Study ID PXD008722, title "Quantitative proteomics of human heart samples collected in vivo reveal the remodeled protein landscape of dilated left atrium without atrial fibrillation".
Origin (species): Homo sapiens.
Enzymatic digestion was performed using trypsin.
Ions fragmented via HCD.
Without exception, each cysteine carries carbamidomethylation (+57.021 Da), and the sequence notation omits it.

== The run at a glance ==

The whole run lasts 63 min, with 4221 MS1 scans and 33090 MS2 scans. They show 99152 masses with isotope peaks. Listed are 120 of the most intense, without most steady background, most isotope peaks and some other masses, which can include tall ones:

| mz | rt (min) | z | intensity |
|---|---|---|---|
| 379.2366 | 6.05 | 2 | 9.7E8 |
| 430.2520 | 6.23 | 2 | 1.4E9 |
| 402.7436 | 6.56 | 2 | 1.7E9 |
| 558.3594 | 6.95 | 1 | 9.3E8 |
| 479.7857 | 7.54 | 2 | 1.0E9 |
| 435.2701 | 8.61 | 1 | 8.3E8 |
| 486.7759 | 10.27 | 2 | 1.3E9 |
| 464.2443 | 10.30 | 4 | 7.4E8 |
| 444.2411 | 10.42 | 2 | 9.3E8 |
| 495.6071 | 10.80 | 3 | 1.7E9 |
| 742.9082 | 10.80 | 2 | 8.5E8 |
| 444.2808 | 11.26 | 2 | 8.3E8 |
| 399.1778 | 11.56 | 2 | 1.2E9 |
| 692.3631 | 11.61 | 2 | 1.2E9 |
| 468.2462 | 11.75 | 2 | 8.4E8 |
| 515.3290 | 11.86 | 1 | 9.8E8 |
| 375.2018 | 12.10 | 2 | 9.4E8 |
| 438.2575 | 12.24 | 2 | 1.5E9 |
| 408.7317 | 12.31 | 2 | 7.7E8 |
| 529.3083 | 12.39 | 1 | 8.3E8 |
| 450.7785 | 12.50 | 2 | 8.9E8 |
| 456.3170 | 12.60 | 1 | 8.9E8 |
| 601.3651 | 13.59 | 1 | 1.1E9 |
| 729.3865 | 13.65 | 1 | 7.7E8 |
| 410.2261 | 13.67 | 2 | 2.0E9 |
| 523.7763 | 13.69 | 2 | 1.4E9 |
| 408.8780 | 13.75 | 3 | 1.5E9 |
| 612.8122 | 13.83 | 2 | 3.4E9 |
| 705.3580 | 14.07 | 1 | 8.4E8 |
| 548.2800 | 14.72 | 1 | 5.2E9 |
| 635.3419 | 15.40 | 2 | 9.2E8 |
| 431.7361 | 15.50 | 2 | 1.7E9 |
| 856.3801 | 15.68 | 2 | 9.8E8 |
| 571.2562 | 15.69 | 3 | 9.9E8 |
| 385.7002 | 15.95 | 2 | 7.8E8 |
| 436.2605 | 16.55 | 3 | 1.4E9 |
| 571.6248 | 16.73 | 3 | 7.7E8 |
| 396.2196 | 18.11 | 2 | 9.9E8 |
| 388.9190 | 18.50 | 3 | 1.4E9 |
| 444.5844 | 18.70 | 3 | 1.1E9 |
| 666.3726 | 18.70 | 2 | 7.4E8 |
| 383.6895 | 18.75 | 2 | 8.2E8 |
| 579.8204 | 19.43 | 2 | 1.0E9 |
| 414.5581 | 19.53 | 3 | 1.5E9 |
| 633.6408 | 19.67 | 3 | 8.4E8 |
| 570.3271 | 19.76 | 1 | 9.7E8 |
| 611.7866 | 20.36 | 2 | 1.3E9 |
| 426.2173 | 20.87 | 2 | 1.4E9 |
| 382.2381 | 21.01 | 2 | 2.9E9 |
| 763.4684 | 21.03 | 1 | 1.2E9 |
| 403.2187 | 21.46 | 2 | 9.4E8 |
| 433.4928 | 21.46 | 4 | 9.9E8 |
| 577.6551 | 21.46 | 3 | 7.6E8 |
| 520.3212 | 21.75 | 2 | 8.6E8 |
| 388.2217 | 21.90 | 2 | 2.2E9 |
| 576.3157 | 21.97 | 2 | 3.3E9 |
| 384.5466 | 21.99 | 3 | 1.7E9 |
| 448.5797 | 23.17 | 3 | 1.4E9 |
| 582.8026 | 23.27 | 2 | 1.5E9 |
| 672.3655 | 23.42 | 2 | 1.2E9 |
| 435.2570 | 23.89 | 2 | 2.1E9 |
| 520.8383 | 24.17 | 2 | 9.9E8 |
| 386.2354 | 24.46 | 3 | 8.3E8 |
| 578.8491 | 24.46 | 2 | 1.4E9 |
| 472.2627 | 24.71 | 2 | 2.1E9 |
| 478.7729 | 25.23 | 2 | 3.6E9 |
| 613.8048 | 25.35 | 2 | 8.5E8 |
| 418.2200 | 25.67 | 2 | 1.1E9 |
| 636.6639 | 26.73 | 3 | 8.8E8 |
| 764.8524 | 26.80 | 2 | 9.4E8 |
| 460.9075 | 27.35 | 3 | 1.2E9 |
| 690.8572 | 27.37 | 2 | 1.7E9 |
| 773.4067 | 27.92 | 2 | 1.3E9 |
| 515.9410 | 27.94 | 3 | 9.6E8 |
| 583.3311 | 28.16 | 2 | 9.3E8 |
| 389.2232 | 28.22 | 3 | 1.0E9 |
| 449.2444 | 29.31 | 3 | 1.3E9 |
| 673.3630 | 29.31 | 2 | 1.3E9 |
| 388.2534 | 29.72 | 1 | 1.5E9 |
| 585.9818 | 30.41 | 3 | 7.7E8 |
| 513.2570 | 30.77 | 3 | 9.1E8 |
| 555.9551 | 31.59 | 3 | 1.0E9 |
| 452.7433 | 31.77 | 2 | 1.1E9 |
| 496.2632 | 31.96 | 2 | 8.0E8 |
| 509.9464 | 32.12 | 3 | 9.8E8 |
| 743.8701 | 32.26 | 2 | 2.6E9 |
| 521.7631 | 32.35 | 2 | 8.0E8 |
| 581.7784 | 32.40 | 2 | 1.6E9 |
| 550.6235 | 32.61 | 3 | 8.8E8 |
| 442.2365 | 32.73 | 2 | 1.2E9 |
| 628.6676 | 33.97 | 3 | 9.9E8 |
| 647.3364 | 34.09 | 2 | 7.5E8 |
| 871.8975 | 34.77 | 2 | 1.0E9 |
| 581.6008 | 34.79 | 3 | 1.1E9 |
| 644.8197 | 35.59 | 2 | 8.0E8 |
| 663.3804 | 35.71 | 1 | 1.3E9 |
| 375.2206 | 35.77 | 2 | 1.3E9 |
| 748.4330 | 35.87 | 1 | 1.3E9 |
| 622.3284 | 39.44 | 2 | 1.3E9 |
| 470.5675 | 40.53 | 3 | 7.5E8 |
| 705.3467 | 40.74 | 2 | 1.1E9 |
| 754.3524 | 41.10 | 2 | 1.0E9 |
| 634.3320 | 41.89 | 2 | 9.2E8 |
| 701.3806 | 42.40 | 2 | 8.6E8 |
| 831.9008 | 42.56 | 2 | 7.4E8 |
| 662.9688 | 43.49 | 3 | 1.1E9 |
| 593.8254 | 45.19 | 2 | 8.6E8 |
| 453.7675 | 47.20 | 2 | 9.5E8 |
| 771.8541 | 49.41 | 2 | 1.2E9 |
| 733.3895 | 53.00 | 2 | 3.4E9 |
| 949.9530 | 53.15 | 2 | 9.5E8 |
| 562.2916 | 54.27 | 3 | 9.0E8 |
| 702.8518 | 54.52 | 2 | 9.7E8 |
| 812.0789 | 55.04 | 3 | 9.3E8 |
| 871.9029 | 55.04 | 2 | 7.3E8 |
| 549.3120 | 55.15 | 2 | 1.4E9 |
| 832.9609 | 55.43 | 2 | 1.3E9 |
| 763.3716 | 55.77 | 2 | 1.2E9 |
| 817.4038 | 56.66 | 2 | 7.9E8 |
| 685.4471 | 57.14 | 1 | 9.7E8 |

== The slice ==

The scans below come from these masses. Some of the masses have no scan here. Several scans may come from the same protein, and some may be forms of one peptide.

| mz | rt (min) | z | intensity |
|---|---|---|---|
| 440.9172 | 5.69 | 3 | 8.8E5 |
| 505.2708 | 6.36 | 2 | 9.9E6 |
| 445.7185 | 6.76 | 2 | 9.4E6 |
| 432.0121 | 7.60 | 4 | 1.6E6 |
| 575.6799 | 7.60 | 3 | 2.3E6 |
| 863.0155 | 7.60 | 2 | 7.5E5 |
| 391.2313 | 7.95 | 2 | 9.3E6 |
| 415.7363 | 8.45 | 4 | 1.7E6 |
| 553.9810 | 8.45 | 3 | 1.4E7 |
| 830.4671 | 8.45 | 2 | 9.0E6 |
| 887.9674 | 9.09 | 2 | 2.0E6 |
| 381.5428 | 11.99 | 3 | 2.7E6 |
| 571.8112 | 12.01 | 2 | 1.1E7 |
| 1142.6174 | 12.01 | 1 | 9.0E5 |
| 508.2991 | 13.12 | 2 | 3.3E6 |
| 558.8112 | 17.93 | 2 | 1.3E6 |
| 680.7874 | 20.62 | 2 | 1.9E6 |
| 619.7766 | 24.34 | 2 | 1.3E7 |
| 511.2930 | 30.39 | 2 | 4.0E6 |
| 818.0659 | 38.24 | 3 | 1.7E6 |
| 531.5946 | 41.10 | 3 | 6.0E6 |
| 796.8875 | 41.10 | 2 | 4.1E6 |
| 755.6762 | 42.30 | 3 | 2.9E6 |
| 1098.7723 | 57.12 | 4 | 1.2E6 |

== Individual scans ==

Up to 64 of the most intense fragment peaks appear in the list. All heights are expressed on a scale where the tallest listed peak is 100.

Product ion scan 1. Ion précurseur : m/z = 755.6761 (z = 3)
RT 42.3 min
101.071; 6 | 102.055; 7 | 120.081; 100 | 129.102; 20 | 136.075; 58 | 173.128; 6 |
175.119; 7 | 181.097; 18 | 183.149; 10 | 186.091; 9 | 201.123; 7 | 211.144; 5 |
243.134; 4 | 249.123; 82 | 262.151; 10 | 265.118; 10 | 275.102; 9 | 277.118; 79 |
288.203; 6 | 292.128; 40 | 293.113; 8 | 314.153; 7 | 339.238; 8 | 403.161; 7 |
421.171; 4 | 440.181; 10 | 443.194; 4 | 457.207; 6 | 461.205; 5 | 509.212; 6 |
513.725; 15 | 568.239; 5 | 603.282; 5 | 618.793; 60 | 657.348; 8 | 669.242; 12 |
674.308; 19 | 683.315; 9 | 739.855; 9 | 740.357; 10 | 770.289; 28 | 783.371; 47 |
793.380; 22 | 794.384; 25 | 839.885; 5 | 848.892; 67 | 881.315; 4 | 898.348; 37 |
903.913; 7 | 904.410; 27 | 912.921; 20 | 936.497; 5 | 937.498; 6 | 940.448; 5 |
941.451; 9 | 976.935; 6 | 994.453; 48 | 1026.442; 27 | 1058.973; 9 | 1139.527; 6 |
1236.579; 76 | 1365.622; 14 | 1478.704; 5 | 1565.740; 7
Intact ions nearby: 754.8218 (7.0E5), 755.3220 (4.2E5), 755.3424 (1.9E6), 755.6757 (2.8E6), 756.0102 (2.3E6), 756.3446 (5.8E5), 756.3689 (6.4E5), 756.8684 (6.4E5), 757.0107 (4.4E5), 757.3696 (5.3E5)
Matched peaks: none
Best hit: none found

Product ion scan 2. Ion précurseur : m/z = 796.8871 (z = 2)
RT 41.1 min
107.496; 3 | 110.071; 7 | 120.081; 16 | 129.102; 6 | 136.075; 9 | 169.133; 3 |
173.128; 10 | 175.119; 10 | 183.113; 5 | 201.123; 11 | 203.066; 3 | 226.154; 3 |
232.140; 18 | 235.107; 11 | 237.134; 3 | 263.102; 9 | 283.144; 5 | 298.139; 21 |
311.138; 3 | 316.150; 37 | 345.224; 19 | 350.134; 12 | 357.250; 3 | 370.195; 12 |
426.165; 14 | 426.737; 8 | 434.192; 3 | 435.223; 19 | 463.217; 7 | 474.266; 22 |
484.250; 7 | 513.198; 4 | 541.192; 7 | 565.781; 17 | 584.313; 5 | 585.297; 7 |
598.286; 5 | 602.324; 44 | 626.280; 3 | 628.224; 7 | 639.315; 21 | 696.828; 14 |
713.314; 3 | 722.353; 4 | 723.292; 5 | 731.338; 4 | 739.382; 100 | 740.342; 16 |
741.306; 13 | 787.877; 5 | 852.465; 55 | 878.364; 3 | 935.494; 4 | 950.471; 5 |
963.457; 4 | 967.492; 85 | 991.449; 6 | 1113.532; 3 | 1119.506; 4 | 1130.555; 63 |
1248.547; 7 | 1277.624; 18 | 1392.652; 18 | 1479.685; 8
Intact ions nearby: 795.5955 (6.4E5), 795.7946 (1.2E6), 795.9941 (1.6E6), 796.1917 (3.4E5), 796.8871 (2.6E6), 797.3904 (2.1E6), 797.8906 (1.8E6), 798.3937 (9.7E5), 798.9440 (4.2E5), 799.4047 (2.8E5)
Matched peaks:
* 175.12 = y1 +R
* 232.14 = y2 +G
* 345.22 = y3 +I
* 474.27 = y4 +E
* 602.32 = y5 +Q
* 739.38 = y6 +H
* 370.20 = y6^2
* 852.47 = y7 +I
* 426.74 = y7^2
* 967.49 = y8 +D
* 484.25 = y8^2
* 1130.56 = y9 +Y
* 565.78 = y9^2
* 1277.62 = y10 +F
* 639.32 = y10^2
* 1392.65 = y11 +D
* 696.83 = y11^2
* 1479.69 = y12 +S
* 740.34 = y12^2
* 201.12 = b2 +LS
* 316.15 = b3 +D
* 463.22 = b4 +F
* 626.28 = b5 +Y
* 741.31 = b6 +D
* 991.45 = b8 +IH
* 1119.51 = b9 +Q
* 1248.55 = b10 +E
* 584.31 = y5-18
* 585.30 = y5-17
* 722.35 = y6-17
* 950.47 = y8-17
* 1113.53 = y9-17
* 731.34 = y12-18^2
* 183.11 = b2-18
* 298.14 = b3-18
* 723.29 = b6-18
* 173.13 = a2
* 435.22 = a4
* 598.29 = a5
* 713.31 = a6
* 963.46 = a8
* 787.88 = prec-18^2
* 203.07 = internal-SD
* 235.11 = internal-DF-28
* 263.10 = internal-DF
* 283.14 = internal-FY-28
* 311.14 = internal-FY
* 350.13 = internal-SDF
* 426.17 = internal-DFY
* 513.20 = internal-SDFY
* 541.19 = internal-DFYD
* 110.07 = Imm-H
* 120.08 = Imm-F
* 136.08 = Imm-Y
Best hit: LSDFYDIHQEIGR
P(correct): 99%
Protein: Striated muscle preferentially expressed protein kinase (SPEG, Q15772)

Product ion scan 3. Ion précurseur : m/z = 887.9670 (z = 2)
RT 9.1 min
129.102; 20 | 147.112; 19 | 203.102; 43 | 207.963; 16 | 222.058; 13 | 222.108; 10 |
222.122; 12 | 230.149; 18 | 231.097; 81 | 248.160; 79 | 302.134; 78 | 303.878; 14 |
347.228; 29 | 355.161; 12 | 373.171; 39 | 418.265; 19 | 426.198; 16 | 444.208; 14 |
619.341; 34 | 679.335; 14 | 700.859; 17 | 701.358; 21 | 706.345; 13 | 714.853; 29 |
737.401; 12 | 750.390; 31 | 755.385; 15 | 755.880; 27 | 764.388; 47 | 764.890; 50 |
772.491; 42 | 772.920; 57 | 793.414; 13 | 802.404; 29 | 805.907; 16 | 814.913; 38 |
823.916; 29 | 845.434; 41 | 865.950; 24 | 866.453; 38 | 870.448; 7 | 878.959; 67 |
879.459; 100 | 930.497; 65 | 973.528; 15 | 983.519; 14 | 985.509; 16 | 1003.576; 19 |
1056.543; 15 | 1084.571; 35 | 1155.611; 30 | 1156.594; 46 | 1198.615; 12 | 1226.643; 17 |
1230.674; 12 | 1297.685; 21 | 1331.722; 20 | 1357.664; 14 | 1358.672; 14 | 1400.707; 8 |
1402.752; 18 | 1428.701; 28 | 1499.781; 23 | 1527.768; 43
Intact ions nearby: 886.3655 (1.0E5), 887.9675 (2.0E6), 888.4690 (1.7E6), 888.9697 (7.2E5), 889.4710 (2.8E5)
Matched peaks:
* 147.11 = y1 +K
* 248.16 = y2 +T
* 347.23 = y3 +V
* 418.27 = y4 +A
* 619.34 = y6 +SN
* 845.43 = y8 +PE
* 973.53 = y9 +K
* 1230.67 = y11 +TR
* 1331.72 = y12 +T
* 1402.75 = y13 +A
* 737.40 = y14^2 +A
* 772.92 = y15^2 +A
* 231.10 = b2 +TE
* 302.13 = b3 +A
* 373.17 = b4 +A
* 444.21 = b5 +A
* 802.40 = b8 +TTR
* 930.50 = b9 +K
* 1156.59 = b11 +PE
* 1357.66 = b13 +SN
* 679.34 = b13^2
* 1428.70 = b14 +A
* 714.85 = b14^2
* 1527.77 = b15 +V
* 764.39 = b15^2
* 814.91 = b16^2 +T
* 129.10 = y1-18
* 230.15 = y2-18
* 355.16 = b4-18
* 426.20 = b5-18
* 706.35 = b14-17^2
* 755.39 = b15-18^2
* 755.88 = b15-17^2
* 805.91 = b16-18^2
* 203.10 = a2
* 1400.71 = a14
* 1499.78 = a15
* 878.96 = prec-18^2
* 879.46 = prec-17^2
* 764.89 = b15^2 isotope
* 1358.67 = b13 isotope
Best hit: TEAAATTRKPESNAVTK
P(correct): 99%
Protein: Microtubule-associated protein 4 (MAP4, P27816)

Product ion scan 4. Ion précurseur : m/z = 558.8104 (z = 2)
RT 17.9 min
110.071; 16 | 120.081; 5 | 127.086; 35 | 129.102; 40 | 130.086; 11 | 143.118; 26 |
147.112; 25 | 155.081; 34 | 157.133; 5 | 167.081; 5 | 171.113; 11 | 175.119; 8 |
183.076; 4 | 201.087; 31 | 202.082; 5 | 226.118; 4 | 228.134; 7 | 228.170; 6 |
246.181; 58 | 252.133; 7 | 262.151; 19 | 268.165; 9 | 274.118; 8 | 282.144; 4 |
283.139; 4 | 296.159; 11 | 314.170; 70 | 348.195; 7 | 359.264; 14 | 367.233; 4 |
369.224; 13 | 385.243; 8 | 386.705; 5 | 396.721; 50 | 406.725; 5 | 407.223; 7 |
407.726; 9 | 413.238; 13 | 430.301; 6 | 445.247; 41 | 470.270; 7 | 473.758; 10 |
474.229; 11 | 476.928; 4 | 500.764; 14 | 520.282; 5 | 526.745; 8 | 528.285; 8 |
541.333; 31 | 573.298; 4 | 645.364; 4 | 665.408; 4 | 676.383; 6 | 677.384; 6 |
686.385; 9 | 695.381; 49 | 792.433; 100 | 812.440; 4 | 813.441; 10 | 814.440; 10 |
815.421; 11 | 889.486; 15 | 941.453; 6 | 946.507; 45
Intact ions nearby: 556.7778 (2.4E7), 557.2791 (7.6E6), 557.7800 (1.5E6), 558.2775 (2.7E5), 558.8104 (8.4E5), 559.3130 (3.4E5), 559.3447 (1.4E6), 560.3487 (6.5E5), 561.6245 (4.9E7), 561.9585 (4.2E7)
Matched peaks:
* 175.12 = y1 +R
* 369.22 = y3 +PP
* 470.27 = y4 +T
* 695.38 = y6 +PQ
* 348.20 = y6^2
* 792.43 = y7 +P
* 396.72 = y7^2
* 889.49 = y8 +P
* 445.25 = y8^2
* 946.51 = y9 +G
* 473.76 = y9^2
* 171.11 = b2 +AV
* 228.13 = b3 +G
* 143.12 = a2
* 252.13 = internal-GPP
* 296.16 = internal-TPP
Best hit: AVGPPPQTPPR
P(correct): 99%
Protein: Striated muscle preferentially expressed protein kinase (SPEG, Q15772)

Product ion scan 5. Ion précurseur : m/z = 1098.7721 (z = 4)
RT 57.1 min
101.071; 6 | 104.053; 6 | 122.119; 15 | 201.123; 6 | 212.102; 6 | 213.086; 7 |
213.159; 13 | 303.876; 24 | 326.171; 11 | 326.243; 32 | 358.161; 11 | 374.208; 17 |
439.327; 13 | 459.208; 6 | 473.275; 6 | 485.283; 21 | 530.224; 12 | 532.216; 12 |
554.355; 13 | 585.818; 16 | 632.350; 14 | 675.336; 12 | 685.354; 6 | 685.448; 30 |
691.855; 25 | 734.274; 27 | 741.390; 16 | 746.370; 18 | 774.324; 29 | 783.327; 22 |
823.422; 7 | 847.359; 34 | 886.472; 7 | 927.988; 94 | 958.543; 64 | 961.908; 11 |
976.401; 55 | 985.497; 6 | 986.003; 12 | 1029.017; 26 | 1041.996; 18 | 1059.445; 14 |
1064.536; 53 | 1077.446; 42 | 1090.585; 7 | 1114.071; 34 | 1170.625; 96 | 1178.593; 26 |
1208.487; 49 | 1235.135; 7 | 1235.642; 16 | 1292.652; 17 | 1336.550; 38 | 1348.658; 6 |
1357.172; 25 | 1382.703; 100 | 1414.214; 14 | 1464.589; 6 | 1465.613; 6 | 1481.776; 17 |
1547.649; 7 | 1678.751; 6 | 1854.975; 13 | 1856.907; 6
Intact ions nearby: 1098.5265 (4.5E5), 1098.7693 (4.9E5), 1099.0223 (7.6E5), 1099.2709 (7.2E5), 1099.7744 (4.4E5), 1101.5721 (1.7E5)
Matched peaks:
* 485.28 = y4
* 632.35 = y5 +F
* 958.54 = y8 +PTK
* 1170.63 = y10 +PD
* 585.82 = y10^2
* 1382.70 = y12 +PD
* 691.86 = y12^2
* 1481.78 = y13 +V
* 741.39 = y13^2
* 1854.98 = y16 +PLY
* 927.99 = y16^2
* 985.50 = y17^2 +D
* 1029.02 = y18^2 +S
* 1064.54 = y19^2 +A
* 1114.07 = y20^2 +V
* 1178.59 = y21^2 +E
* 1235.14 = y22^2 +L
* 1292.65 = y23^2 +D
* 1357.17 = y24^2 +E
* 532.22 = b4
* 734.27 = b6 +SD
* 847.36 = b7 +I
* 976.40 = b8 +E
* 1077.45 = b9 +T
* 1208.49 = b10 +M
* 1336.55 = b11 +Q
* 783.33 = b13^2 +QT
* 1678.75 = b14 +I
* 961.91 = b16^2 +ED
* 1348.66 = y24-17^2
* 1059.45 = b9-18
* 530.22 = b9-18^2
* 1547.65 = b13-18
* 774.32 = b13-18^2
* 213.09 = internal-DP
* 326.17 = internal-DPL
* 358.16 = internal-DIE
* 374.21 = internal-PLY
* 459.21 = internal-DIET
* 473.28 = internal-PLYV
* 685.35 = internal-PLYVPD
* 101.07 = Imm-Q
* 104.05 = Imm-M
* 986.00 = y17^2 isotope
* 1235.64 = y22^2 isotope
Best hit: REMDSDIETMQQTIEDLEVASDPLYVPDPDPTKFPVNR as its M+1 isotope
P(correct): 99%
Protein: DCC-interacting protein 13-alpha (APPL1, Q9UKG1)

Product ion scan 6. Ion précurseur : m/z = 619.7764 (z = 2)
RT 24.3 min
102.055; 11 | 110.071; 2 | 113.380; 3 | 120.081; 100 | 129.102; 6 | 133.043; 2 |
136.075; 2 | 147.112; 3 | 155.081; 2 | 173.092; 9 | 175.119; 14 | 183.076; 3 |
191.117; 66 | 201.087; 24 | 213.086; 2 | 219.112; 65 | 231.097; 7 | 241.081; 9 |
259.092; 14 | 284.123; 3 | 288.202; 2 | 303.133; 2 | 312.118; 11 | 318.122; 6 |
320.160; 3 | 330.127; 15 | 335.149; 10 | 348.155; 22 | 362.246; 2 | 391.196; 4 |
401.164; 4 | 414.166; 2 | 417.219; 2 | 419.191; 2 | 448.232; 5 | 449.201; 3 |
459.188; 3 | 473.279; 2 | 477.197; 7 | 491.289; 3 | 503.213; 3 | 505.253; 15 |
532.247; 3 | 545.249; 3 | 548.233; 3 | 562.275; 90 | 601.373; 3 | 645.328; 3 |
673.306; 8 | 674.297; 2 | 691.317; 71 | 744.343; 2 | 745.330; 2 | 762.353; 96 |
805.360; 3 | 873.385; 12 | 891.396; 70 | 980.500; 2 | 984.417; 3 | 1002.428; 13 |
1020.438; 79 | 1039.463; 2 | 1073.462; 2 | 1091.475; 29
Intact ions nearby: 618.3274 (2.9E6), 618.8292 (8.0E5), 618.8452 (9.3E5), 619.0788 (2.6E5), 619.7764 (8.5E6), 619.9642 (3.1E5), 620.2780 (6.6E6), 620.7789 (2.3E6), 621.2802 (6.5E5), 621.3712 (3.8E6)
Matched peaks:
* 175.12 = y1 +R
* 335.15 = y2 +C
* 448.23 = y3 +L
* 505.25 = y4 +G
* 562.28 = y5 +G
* 691.32 = y6 +E
* 762.35 = y7 +A
* 891.40 = y8 +E
* 1020.44 = y9 +E
* 1091.48 = y10 +A
* 219.11 = b2 +FA
* 348.16 = b3 +E
* 477.20 = b4 +E
* 548.23 = b5 +A
* 318.12 = y2-17
* 545.25 = y5-17
* 673.31 = y6-18
* 674.30 = y6-17
* 744.34 = y7-18
* 745.33 = y7-17
* 873.39 = y8-18
* 1002.43 = y9-18
* 1073.46 = y10-18
* 459.19 = b4-18
* 191.12 = a2
* 320.16 = a3
* 449.20 = a4
* 173.09 = internal-AE-28
* 183.08 = internal-AE-18
* 201.09 = internal-AE
* 231.10 = internal-EE-28
* 241.08 = internal-EE-18
* 259.09 = internal-EE
* 312.12 = internal-AEE-18
* 330.13 = internal-AEE
* 401.16 = internal-AEEA
* 102.06 = Imm-E
* 120.08 = Imm-F
* 133.04 = Imm-C(cam)
Best hit: FAEEAEGGLCR
P(correct): 99%
Protein: Striated muscle preferentially expressed protein kinase (SPEG, Q15772)

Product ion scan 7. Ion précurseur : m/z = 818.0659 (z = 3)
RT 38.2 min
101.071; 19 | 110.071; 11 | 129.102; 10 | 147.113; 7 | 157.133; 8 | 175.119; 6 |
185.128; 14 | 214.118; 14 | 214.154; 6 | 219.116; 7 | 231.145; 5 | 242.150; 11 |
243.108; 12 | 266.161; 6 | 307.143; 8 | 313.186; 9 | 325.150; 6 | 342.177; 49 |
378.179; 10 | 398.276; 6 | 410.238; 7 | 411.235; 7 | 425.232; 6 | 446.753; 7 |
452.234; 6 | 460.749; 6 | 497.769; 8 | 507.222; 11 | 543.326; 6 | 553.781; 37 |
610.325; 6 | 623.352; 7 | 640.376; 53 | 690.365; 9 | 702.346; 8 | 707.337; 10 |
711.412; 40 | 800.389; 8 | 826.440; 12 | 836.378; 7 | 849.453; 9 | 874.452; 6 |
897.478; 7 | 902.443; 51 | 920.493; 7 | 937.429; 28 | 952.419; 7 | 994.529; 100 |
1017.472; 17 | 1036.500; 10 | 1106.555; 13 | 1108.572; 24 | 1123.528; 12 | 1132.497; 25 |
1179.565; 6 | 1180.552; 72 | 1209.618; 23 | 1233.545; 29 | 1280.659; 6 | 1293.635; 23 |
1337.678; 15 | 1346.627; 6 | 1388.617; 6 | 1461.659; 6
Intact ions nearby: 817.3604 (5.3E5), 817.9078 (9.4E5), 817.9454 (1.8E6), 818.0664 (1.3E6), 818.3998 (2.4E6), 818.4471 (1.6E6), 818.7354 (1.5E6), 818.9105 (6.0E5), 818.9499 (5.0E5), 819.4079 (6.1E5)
Matched peaks:
* 147.11 = y1 +K
* 690.37 = y6
* 902.44 = y8 +PD
* 1017.47 = y9 +D
* 1132.50 = y10 +D
* 1233.55 = y11 +T
* 1346.63 = y12 +L
* 1461.66 = y13 +D
* 266.16 = b2 +HK
* 849.45 = b8
* 425.23 = b8^2
* 920.49 = b9 +A
* 460.75 = b9^2
* 1106.56 = b11 +AD
* 553.78 = b11^2
* 610.33 = b12^2 +L
* 129.10 = y1-18
* 452.23 = b9-17^2
* 242.15 = internal-GLA
* 313.19 = internal-GLAA
* 110.07 = Imm-H
Best hit: HKIGNEGLAADLTDDPDTEEALK
P(correct): 99%
Protein: Striatin-3 (STRN3, Q13033)
Looks chimeric with: ALIGATNPADAPPGTIR (2+), giving y1 175.12, b2 185.13, y5 543.33, y6 640.38, y7 711.41, y8 826.44, y9 897.48, y10 994.53, y11 1108.57, y12 1209.62, y13 1280.66, y14 1337.68

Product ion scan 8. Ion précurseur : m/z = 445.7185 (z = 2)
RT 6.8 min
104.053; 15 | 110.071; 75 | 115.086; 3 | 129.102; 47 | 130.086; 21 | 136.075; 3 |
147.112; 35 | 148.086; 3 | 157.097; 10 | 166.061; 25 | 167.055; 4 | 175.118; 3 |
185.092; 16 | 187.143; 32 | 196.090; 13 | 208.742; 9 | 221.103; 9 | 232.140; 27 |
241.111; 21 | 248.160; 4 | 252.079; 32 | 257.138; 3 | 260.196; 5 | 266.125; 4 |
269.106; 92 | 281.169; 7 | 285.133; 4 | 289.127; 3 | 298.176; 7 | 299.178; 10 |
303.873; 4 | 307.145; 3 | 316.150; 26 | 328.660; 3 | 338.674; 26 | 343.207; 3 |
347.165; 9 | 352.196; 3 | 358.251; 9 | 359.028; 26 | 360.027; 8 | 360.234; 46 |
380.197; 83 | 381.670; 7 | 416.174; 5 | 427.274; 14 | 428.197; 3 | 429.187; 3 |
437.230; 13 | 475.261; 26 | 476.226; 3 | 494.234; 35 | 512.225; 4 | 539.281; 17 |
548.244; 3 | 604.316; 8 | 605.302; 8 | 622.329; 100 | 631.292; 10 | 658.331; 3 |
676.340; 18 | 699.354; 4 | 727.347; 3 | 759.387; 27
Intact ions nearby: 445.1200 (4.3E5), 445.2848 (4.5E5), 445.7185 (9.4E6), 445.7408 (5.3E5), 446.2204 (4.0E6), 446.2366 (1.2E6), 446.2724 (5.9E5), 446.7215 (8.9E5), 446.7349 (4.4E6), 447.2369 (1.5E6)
Matched peaks:
* 147.11 = y1 +K
* 360.23 = y3 +GR
* 475.26 = y4 +D
* 622.33 = y5 +F
* 759.39 = y6 +H
* 380.20 = y6^2
* 269.11 = b2 +MH
* 416.17 = b3 +F
* 129.10 = y1-18
* 130.09 = y1-17
* 343.21 = y3-17
* 604.32 = y5-18
* 605.30 = y5-17
* 241.11 = a2
* 257.14 = internal-HF-28
* 285.13 = internal-HF
* 476.23 = internal-FDGR
* 104.05 = Imm-M
* 110.07 = Imm-H
Best hit: MHFDGRK
P(correct): 99%
Protein: Striated muscle preferentially expressed protein kinase (SPEG, Q15772)

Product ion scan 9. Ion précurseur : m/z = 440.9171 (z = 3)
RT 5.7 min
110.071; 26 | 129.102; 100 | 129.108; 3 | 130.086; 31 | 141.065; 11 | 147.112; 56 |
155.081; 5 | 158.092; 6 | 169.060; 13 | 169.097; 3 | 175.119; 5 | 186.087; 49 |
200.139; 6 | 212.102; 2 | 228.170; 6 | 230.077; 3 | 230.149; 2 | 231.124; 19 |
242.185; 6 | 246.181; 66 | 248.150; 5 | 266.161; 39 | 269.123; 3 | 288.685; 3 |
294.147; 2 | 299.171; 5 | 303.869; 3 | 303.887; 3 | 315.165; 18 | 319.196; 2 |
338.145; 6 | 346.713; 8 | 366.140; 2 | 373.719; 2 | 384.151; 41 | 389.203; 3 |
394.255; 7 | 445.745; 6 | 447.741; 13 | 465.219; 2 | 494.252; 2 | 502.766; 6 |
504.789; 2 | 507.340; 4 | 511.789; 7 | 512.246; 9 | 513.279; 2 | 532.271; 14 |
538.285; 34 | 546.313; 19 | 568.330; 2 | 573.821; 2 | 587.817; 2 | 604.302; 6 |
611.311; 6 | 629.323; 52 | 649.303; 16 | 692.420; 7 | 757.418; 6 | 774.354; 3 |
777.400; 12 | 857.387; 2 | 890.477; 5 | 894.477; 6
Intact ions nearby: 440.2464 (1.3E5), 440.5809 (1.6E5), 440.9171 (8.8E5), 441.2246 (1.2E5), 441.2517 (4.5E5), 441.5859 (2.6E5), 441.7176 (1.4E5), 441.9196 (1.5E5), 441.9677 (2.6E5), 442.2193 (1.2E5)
Matched peaks:
* 147.11 = y1 +K
* 246.18 = y2 +V
* 532.27 = y6
* 629.32 = y7 +P
* 315.17 = y7^2
* 757.42 = y8 +K
* 894.48 = y9 +H
* 447.74 = y9^2
* 511.79 = y10^2 +K
* 568.33 = y11^2 +I
* 186.09 = b2 +AN
* 299.17 = b3 +I
* 692.42 = b6 +KHK
* 346.71 = b6^2
* 538.29 = b11^2
* 587.82 = b12^2 +V
* 129.10 = y1-18
* 130.09 = y1-17
* 228.17 = y2-18
* 611.31 = y7-18
* 169.06 = b2-17
* 546.31 = b5-18
* 158.09 = a2
* 155.08 = internal-PG
* 212.10 = internal-PGG
* 230.08 = internal-GGD
* 242.19 = internal-IK
* 266.16 = internal-KH
* 269.12 = internal-PGGG
* 384.15 = internal-PGGGD
* 394.26 = internal-KHK
* 507.34 = internal-IKHK
* 110.07 = Imm-H
Best hit: ANIKHKPGGGDVK
P(correct): 99%
Protein: Microtubule-associated protein 4 (MAP4, P27816)

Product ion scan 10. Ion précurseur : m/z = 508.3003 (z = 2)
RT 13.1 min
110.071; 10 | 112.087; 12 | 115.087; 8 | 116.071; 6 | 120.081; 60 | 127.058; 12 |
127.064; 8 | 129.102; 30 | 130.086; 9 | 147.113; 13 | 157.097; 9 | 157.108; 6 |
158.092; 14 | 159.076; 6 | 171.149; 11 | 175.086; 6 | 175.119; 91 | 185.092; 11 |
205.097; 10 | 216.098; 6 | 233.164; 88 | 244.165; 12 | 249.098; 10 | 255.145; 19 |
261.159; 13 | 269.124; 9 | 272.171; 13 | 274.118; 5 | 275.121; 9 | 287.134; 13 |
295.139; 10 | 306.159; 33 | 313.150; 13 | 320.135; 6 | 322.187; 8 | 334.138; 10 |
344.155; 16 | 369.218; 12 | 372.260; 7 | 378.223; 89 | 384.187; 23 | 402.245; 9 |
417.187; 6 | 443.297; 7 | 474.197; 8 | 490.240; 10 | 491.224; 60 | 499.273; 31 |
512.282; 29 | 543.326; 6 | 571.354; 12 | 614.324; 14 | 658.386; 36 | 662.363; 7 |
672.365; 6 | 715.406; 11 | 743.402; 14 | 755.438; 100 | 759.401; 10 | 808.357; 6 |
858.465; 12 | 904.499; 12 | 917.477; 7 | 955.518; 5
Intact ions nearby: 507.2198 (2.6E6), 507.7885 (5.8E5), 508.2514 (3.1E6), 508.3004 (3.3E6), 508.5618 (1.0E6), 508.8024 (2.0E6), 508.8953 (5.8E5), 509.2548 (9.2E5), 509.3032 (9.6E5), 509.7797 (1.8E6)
Matched peaks:
* 147.11 = y1 +K
* 244.17 = y2 +P
* 372.26 = y3 +K
* 443.30 = y4 +A
* 571.35 = y5 +Q
* 658.39 = y6 +S
* 755.44 = y7 +P
* 378.22 = y7^2
* 261.16 = b2 +FI
* 129.10 = y1-18
* 130.09 = y1-17
* 369.22 = y7-18^2
* 233.16 = a2
* 269.12 = internal-SQA-18
* 287.13 = internal-SQA
* 295.14 = internal-PSQ-18
* 313.15 = internal-PSQ
* 384.19 = internal-PSQA
* 512.28 = internal-PSQAK
* 120.08 = Imm-F
Best hit: FIPSQAKPK
P(correct): 99%
Protein: Striated muscle preferentially expressed protein kinase (SPEG, Q15772)

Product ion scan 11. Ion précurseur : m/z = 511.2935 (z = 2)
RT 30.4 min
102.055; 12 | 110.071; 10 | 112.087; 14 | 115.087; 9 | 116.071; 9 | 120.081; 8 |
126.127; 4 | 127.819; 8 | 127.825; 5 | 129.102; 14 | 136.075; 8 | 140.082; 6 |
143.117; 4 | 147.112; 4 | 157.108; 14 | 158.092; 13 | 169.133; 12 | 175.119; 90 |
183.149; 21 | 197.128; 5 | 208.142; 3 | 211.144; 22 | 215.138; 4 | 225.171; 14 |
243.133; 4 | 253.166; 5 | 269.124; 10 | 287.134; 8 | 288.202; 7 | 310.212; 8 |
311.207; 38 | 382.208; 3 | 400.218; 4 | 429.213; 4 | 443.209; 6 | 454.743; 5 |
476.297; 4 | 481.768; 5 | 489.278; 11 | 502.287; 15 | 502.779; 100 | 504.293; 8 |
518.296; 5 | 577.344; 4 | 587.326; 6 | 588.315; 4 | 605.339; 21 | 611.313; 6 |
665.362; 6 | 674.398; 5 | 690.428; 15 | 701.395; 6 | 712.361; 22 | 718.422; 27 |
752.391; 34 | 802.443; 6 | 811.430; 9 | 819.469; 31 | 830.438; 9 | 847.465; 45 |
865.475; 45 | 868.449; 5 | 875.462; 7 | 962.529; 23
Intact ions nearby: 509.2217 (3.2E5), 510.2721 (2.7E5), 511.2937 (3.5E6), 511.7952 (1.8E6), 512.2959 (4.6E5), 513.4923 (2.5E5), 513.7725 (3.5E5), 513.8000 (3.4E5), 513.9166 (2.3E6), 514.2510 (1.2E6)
Matched peaks:
* 175.12 = y1 +R
* 518.30 = y4 +TLE
* 665.36 = y5 +F
* 752.39 = y6 +S
* 865.48 = y7 +L
* 504.29 = b4
* 605.34 = b5 +T
* 718.42 = b6 +L
* 847.47 = b7 +E
* 157.11 = y1-18
* 158.09 = y1-17
* 287.13 = y2-17
* 400.22 = y3-17
* 253.17 = b2-17
* 587.33 = b5-18
* 588.32 = b5-17
* 701.40 = b6-17
* 830.44 = b7-17
* 476.30 = a4
* 577.34 = a5
* 690.43 = a6
* 819.47 = a7
* 502.29 = prec-18^2
* 502.78 = prec-17^2
* 197.13 = internal-TL-18
* 215.14 = internal-TL
* 243.13 = internal-LE
* 102.06 = Imm-E
* 112.09 = Imm-R-17
* 120.08 = Imm-F
Best hit: RLSFTLER
P(correct): 99%
Protein: Striated muscle preferentially expressed protein kinase (SPEG, Q15772)

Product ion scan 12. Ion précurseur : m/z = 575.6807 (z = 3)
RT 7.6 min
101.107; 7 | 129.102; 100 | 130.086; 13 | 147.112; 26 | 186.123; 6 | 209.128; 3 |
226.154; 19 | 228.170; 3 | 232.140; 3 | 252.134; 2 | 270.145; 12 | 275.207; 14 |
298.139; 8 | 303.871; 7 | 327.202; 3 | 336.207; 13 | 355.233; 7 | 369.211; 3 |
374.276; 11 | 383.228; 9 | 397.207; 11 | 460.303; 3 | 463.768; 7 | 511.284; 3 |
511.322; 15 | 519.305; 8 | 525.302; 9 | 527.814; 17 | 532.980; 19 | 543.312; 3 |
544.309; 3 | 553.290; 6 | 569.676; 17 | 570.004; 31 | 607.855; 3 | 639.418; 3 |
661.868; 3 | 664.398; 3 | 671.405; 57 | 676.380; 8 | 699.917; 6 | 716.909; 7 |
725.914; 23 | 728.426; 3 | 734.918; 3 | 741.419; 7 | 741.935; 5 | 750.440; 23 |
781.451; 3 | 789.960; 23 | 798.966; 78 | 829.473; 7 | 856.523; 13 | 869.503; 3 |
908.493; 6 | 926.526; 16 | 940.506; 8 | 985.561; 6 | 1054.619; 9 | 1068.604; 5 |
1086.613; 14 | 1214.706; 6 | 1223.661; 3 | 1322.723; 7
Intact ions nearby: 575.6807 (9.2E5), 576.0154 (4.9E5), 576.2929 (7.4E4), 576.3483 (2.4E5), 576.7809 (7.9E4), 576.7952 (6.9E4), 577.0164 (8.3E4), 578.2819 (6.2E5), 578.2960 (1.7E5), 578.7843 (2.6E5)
Matched peaks:
* 147.11 = y1 +K
* 275.21 = y2 +K
* 374.28 = y3 +V
* 671.41 = y6 +PAE
* 336.21 = y6^2
* 856.52 = y8 +GK
* 985.56 = y9 +E
* 1086.61 = y10 +T
* 1214.71 = y11 +K
* 607.86 = y11^2
* 664.40 = y12^2 +I
* 699.92 = y13^2 +A
* 750.44 = y14^2 +T
* 798.97 = y15^2 +P
* 532.98 = y15^3
* 226.15 = b2 +KP
* 327.20 = b3 +T
* 511.32 = b5 +AI
* 639.42 = b6 +K
* 869.50 = b8 +TE
* 926.53 = b9 +G
* 463.77 = b9^2
* 1054.62 = b10 +K
* 527.81 = b10^2
* 676.38 = b13^2 +PAE
* 725.91 = b14^2 +V
* 789.96 = b15^2 +K
* 129.10 = y1-18
* 130.09 = y1-17
* 1068.60 = y10-18
* 209.13 = b2-17
* 519.31 = b10-17^2
* 716.91 = b14-18^2
* 781.45 = b15-17^2
* 101.11 = a1
* 569.68 = prec-18^3
* 570.00 = prec-17^3
* 186.12 = internal-GK
* 228.17 = internal-VK
* 252.13 = internal-PTA-18
* 270.15 = internal-PTA
* 298.14 = internal-PAE
* 383.23 = internal-PTAI
* 397.21 = internal-PAEV
* 525.30 = internal-PAEVK
Best hit: KPTAIKTEGKPAEVKK
P(correct): 99%
Protein: Microtubule-associated protein 4 (MAP4, P27816)

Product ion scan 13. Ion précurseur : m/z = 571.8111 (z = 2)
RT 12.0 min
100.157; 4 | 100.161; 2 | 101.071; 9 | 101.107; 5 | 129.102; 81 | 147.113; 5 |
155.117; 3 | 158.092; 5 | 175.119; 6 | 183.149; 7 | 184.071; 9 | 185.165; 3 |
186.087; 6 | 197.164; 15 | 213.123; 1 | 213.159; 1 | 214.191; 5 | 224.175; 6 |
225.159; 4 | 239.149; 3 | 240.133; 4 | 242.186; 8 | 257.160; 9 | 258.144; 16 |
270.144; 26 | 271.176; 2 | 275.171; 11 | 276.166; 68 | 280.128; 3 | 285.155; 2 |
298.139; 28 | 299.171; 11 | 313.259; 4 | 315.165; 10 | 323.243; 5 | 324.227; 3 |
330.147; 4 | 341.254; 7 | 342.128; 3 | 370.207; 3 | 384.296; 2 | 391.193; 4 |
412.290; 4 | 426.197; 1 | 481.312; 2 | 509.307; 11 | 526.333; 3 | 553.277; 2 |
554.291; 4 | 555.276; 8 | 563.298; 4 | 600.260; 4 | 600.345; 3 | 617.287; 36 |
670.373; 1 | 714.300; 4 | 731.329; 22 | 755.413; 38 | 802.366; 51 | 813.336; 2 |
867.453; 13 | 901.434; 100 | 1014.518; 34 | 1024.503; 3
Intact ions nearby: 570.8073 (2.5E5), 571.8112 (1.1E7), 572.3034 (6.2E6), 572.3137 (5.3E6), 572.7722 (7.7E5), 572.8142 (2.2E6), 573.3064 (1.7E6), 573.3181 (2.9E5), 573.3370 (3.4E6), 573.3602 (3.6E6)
Matched peaks:
* 175.12 = y1 +R
* 276.17 = y2 +T
* 391.19 = y3 +D
* 617.29 = y5 +PE
* 731.33 = y6 +N
* 802.37 = y7 +A
* 901.43 = y8 +V
* 1014.52 = y9 +I
* 242.19 = b2 +KI
* 341.25 = b3 +V
* 412.29 = b4 +A
* 526.33 = b5 +N
* 867.45 = b8 +PED
* 158.09 = y1-17
* 600.26 = y5-17
* 714.30 = y6-17
* 224.18 = b2-18
* 225.16 = b2-17
* 323.24 = b3-18
* 324.23 = b3-17
* 509.31 = b5-17
* 101.11 = a1
* 214.19 = a2
* 313.26 = a3
* 384.30 = a4
* 563.30 = prec-17^2
* 185.17 = internal-IV-28
* 186.09 = internal-AN
* 213.16 = internal-IV
* 285.16 = internal-VAN
* 342.13 = internal-PED
Best hit: KIVANPEDTR
P(correct): 99%
Protein: Small ribosomal subunit protein uS15m (MRPS15, P82914)

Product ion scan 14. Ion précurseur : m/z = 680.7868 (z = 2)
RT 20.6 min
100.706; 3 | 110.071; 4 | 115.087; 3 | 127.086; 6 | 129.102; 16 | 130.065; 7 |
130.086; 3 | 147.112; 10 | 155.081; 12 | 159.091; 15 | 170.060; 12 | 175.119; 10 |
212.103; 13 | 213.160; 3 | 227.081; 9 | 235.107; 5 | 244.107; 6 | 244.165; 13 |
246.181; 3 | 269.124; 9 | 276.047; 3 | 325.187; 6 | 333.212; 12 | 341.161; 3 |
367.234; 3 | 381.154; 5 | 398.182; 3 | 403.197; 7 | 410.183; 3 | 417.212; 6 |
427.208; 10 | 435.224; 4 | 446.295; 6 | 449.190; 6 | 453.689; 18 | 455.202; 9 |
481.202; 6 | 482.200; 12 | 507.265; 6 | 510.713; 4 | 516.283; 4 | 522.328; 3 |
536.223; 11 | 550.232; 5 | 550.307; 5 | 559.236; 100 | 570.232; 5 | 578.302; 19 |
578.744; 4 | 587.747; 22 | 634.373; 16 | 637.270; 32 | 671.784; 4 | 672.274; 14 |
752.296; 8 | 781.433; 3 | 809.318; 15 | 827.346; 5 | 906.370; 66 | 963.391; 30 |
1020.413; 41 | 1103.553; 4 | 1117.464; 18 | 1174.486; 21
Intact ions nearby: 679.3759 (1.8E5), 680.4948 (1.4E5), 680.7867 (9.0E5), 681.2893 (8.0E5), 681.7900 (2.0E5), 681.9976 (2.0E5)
Matched peaks:
* 175.12 = y1 +R
* 449.19 = y4 +GGC
* 536.22 = y5 +S
* 637.27 = y6 +T
* 752.30 = y7 +D
* 809.32 = y8 +G
* 906.37 = y9 +P
* 453.69 = y9^2
* 963.39 = y10 +G
* 482.20 = y10^2
* 1020.41 = y11 +G
* 510.71 = y11^2
* 1117.46 = y12 +P
* 559.24 = y12^2
* 1174.49 = y13 +G
* 587.75 = y13^2
* 244.11 = b2 +WG
* 341.16 = b3 +P
* 398.18 = b4 +G
* 455.20 = b5 +G
* 550.23 = y12-18^2
* 578.74 = y13-18^2
* 427.21 = a5
* 671.78 = prec-18^2
* 672.27 = prec-17^2
* 127.09 = internal-GP-28
* 155.08 = internal-GP
* 212.10 = internal-GPG
* 269.12 = internal-GPGG
* 481.20 = internal-PGGPGD
* 159.09 = Imm-W
Best hit: WGPGGPGDTSGGCR
P(correct): 99%
Protein: RanBP-type and C3HC4-type zinc finger-containing protein 1 (RBCK1, Q9BYM8)

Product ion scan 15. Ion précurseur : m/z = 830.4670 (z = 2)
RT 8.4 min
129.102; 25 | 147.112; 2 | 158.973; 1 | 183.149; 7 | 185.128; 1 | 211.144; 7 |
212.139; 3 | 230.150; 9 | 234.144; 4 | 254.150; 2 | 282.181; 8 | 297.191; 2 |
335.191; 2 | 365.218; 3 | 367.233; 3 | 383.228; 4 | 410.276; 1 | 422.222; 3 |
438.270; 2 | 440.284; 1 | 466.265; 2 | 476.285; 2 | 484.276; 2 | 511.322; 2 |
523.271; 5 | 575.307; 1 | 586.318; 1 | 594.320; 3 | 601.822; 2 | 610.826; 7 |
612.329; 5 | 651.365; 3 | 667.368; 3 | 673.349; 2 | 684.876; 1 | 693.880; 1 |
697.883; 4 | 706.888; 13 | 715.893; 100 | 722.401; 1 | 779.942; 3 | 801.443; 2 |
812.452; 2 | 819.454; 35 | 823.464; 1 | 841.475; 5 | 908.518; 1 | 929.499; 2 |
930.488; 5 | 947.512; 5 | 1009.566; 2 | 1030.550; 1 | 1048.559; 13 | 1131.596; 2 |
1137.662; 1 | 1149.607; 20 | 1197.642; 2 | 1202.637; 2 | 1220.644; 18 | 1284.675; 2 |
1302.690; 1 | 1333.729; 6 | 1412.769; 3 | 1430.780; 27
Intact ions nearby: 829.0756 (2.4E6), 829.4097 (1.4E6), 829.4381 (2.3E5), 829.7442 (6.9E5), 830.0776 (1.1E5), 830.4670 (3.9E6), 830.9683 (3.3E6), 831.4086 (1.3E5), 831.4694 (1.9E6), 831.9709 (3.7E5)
Matched peaks:
* 147.11 = y1 +K
* 234.14 = y2 +S
* 335.19 = y3 +T
* 422.22 = y4 +S
* 523.27 = y5 +T
* 651.37 = y6 +K
* 722.40 = y7 +A
* 819.45 = y8 +P
* 947.51 = y9 +Q
* 1048.56 = y10 +T
* 1149.61 = y11 +T
* 575.31 = y11^2
* 1220.64 = y12 +A
* 610.83 = y12^2
* 1333.73 = y13 +L
* 667.37 = y13^2
* 1430.78 = y14 +P
* 715.89 = y14^2
* 779.94 = y15^2 +K
* 230.15 = b2 +TK
* 440.28 = b4 +PL
* 511.32 = b5 +A
* 841.48 = b8 +TTQ
* 1009.57 = b10 +PA
* 1137.66 = b11 +K
* 129.10 = y1-18
* 801.44 = y8-18
* 929.50 = y9-18
* 930.49 = y9-17
* 1030.55 = y10-18
* 1131.60 = y11-18
* 1202.64 = y12-18
* 601.82 = y12-18^2
* 1412.77 = y14-18
* 706.89 = y14-18^2
* 212.14 = b2-18
* 823.46 = b8-18
* 183.15 = internal-PL-28
* 185.13 = internal-LA
* 211.14 = internal-PL
* 282.18 = internal-PLA
* 297.19 = internal-PAK
* 383.23 = internal-PLAT
* 410.28 = internal-KPLA
* 484.28 = internal-PLATT
* 586.32 = internal-PAKTST
* 612.33 = internal-PLATTQ
Best hit: TKPLATTQPAKTSTSK
P(correct): 99%
Protein: Microtubule-associated protein 4 (MAP4, P27816)

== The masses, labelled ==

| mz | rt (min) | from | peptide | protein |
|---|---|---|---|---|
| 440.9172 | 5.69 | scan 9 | ANIKHKPGGGDVK | MAP4 |
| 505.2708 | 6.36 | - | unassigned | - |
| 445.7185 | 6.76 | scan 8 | MHFDGRK | SPEG |
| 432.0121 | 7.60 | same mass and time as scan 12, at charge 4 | KPTAIKTEGKPAEVKK | MAP4 |
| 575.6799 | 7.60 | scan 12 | KPTAIKTEGKPAEVKK | MAP4 |
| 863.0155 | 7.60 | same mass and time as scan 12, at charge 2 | KPTAIKTEGKPAEVKK | MAP4 |
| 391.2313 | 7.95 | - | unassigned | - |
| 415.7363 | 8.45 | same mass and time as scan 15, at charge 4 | TKPLATTQPAKTSTSK | MAP4 |
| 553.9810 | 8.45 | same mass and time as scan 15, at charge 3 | TKPLATTQPAKTSTSK | MAP4 |
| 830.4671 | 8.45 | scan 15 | TKPLATTQPAKTSTSK | MAP4 |
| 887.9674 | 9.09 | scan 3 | TEAAATTRKPESNAVTK | MAP4 |
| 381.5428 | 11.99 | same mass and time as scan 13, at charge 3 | KIVANPEDTR | MRPS15 |
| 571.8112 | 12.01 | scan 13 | KIVANPEDTR | MRPS15 |
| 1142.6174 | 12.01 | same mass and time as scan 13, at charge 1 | KIVANPEDTR | MRPS15 |
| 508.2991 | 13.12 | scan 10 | FIPSQAKPK | SPEG |
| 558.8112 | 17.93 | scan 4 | AVGPPPQTPPR | SPEG |
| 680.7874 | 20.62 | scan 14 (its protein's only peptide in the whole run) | WGPGGPGDTSGGCR | RBCK1 (rests on one peptide) |
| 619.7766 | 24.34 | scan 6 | FAEEAEGGLCR | SPEG |
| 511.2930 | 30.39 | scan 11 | RLSFTLER | SPEG |
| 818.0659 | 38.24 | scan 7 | HKIGNEGLAADLTDDPDTEEALK | STRN3 |
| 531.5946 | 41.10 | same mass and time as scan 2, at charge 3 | LSDFYDIHQEIGR | SPEG |
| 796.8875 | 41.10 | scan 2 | LSDFYDIHQEIGR | SPEG |
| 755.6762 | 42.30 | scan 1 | unassigned | - |
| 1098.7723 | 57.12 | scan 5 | REMDSDIETMQQTIEDLEVASDPLYVPDPDPTKFPVNR as its M+1 isotope | APPL1 |

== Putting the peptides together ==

- Scans 2, 4, 6, 8, 10 and 11: 6 peptides of Striated muscle preferentially expressed protein kinase (SPEG, Q15772). These scans cover residues 916-926, 1017-1023, 1597-1609, 1631-1639, 2456-2463 and 2837-2847 of its 3267 residues.
- Scans 3, 9, 12 and 15: 4 peptides of Microtubule-associated protein 4 (MAP4, P27816). These scans cover residues 701-716, 833-848, 960-976 and 1043-1055 of its 1152 residues.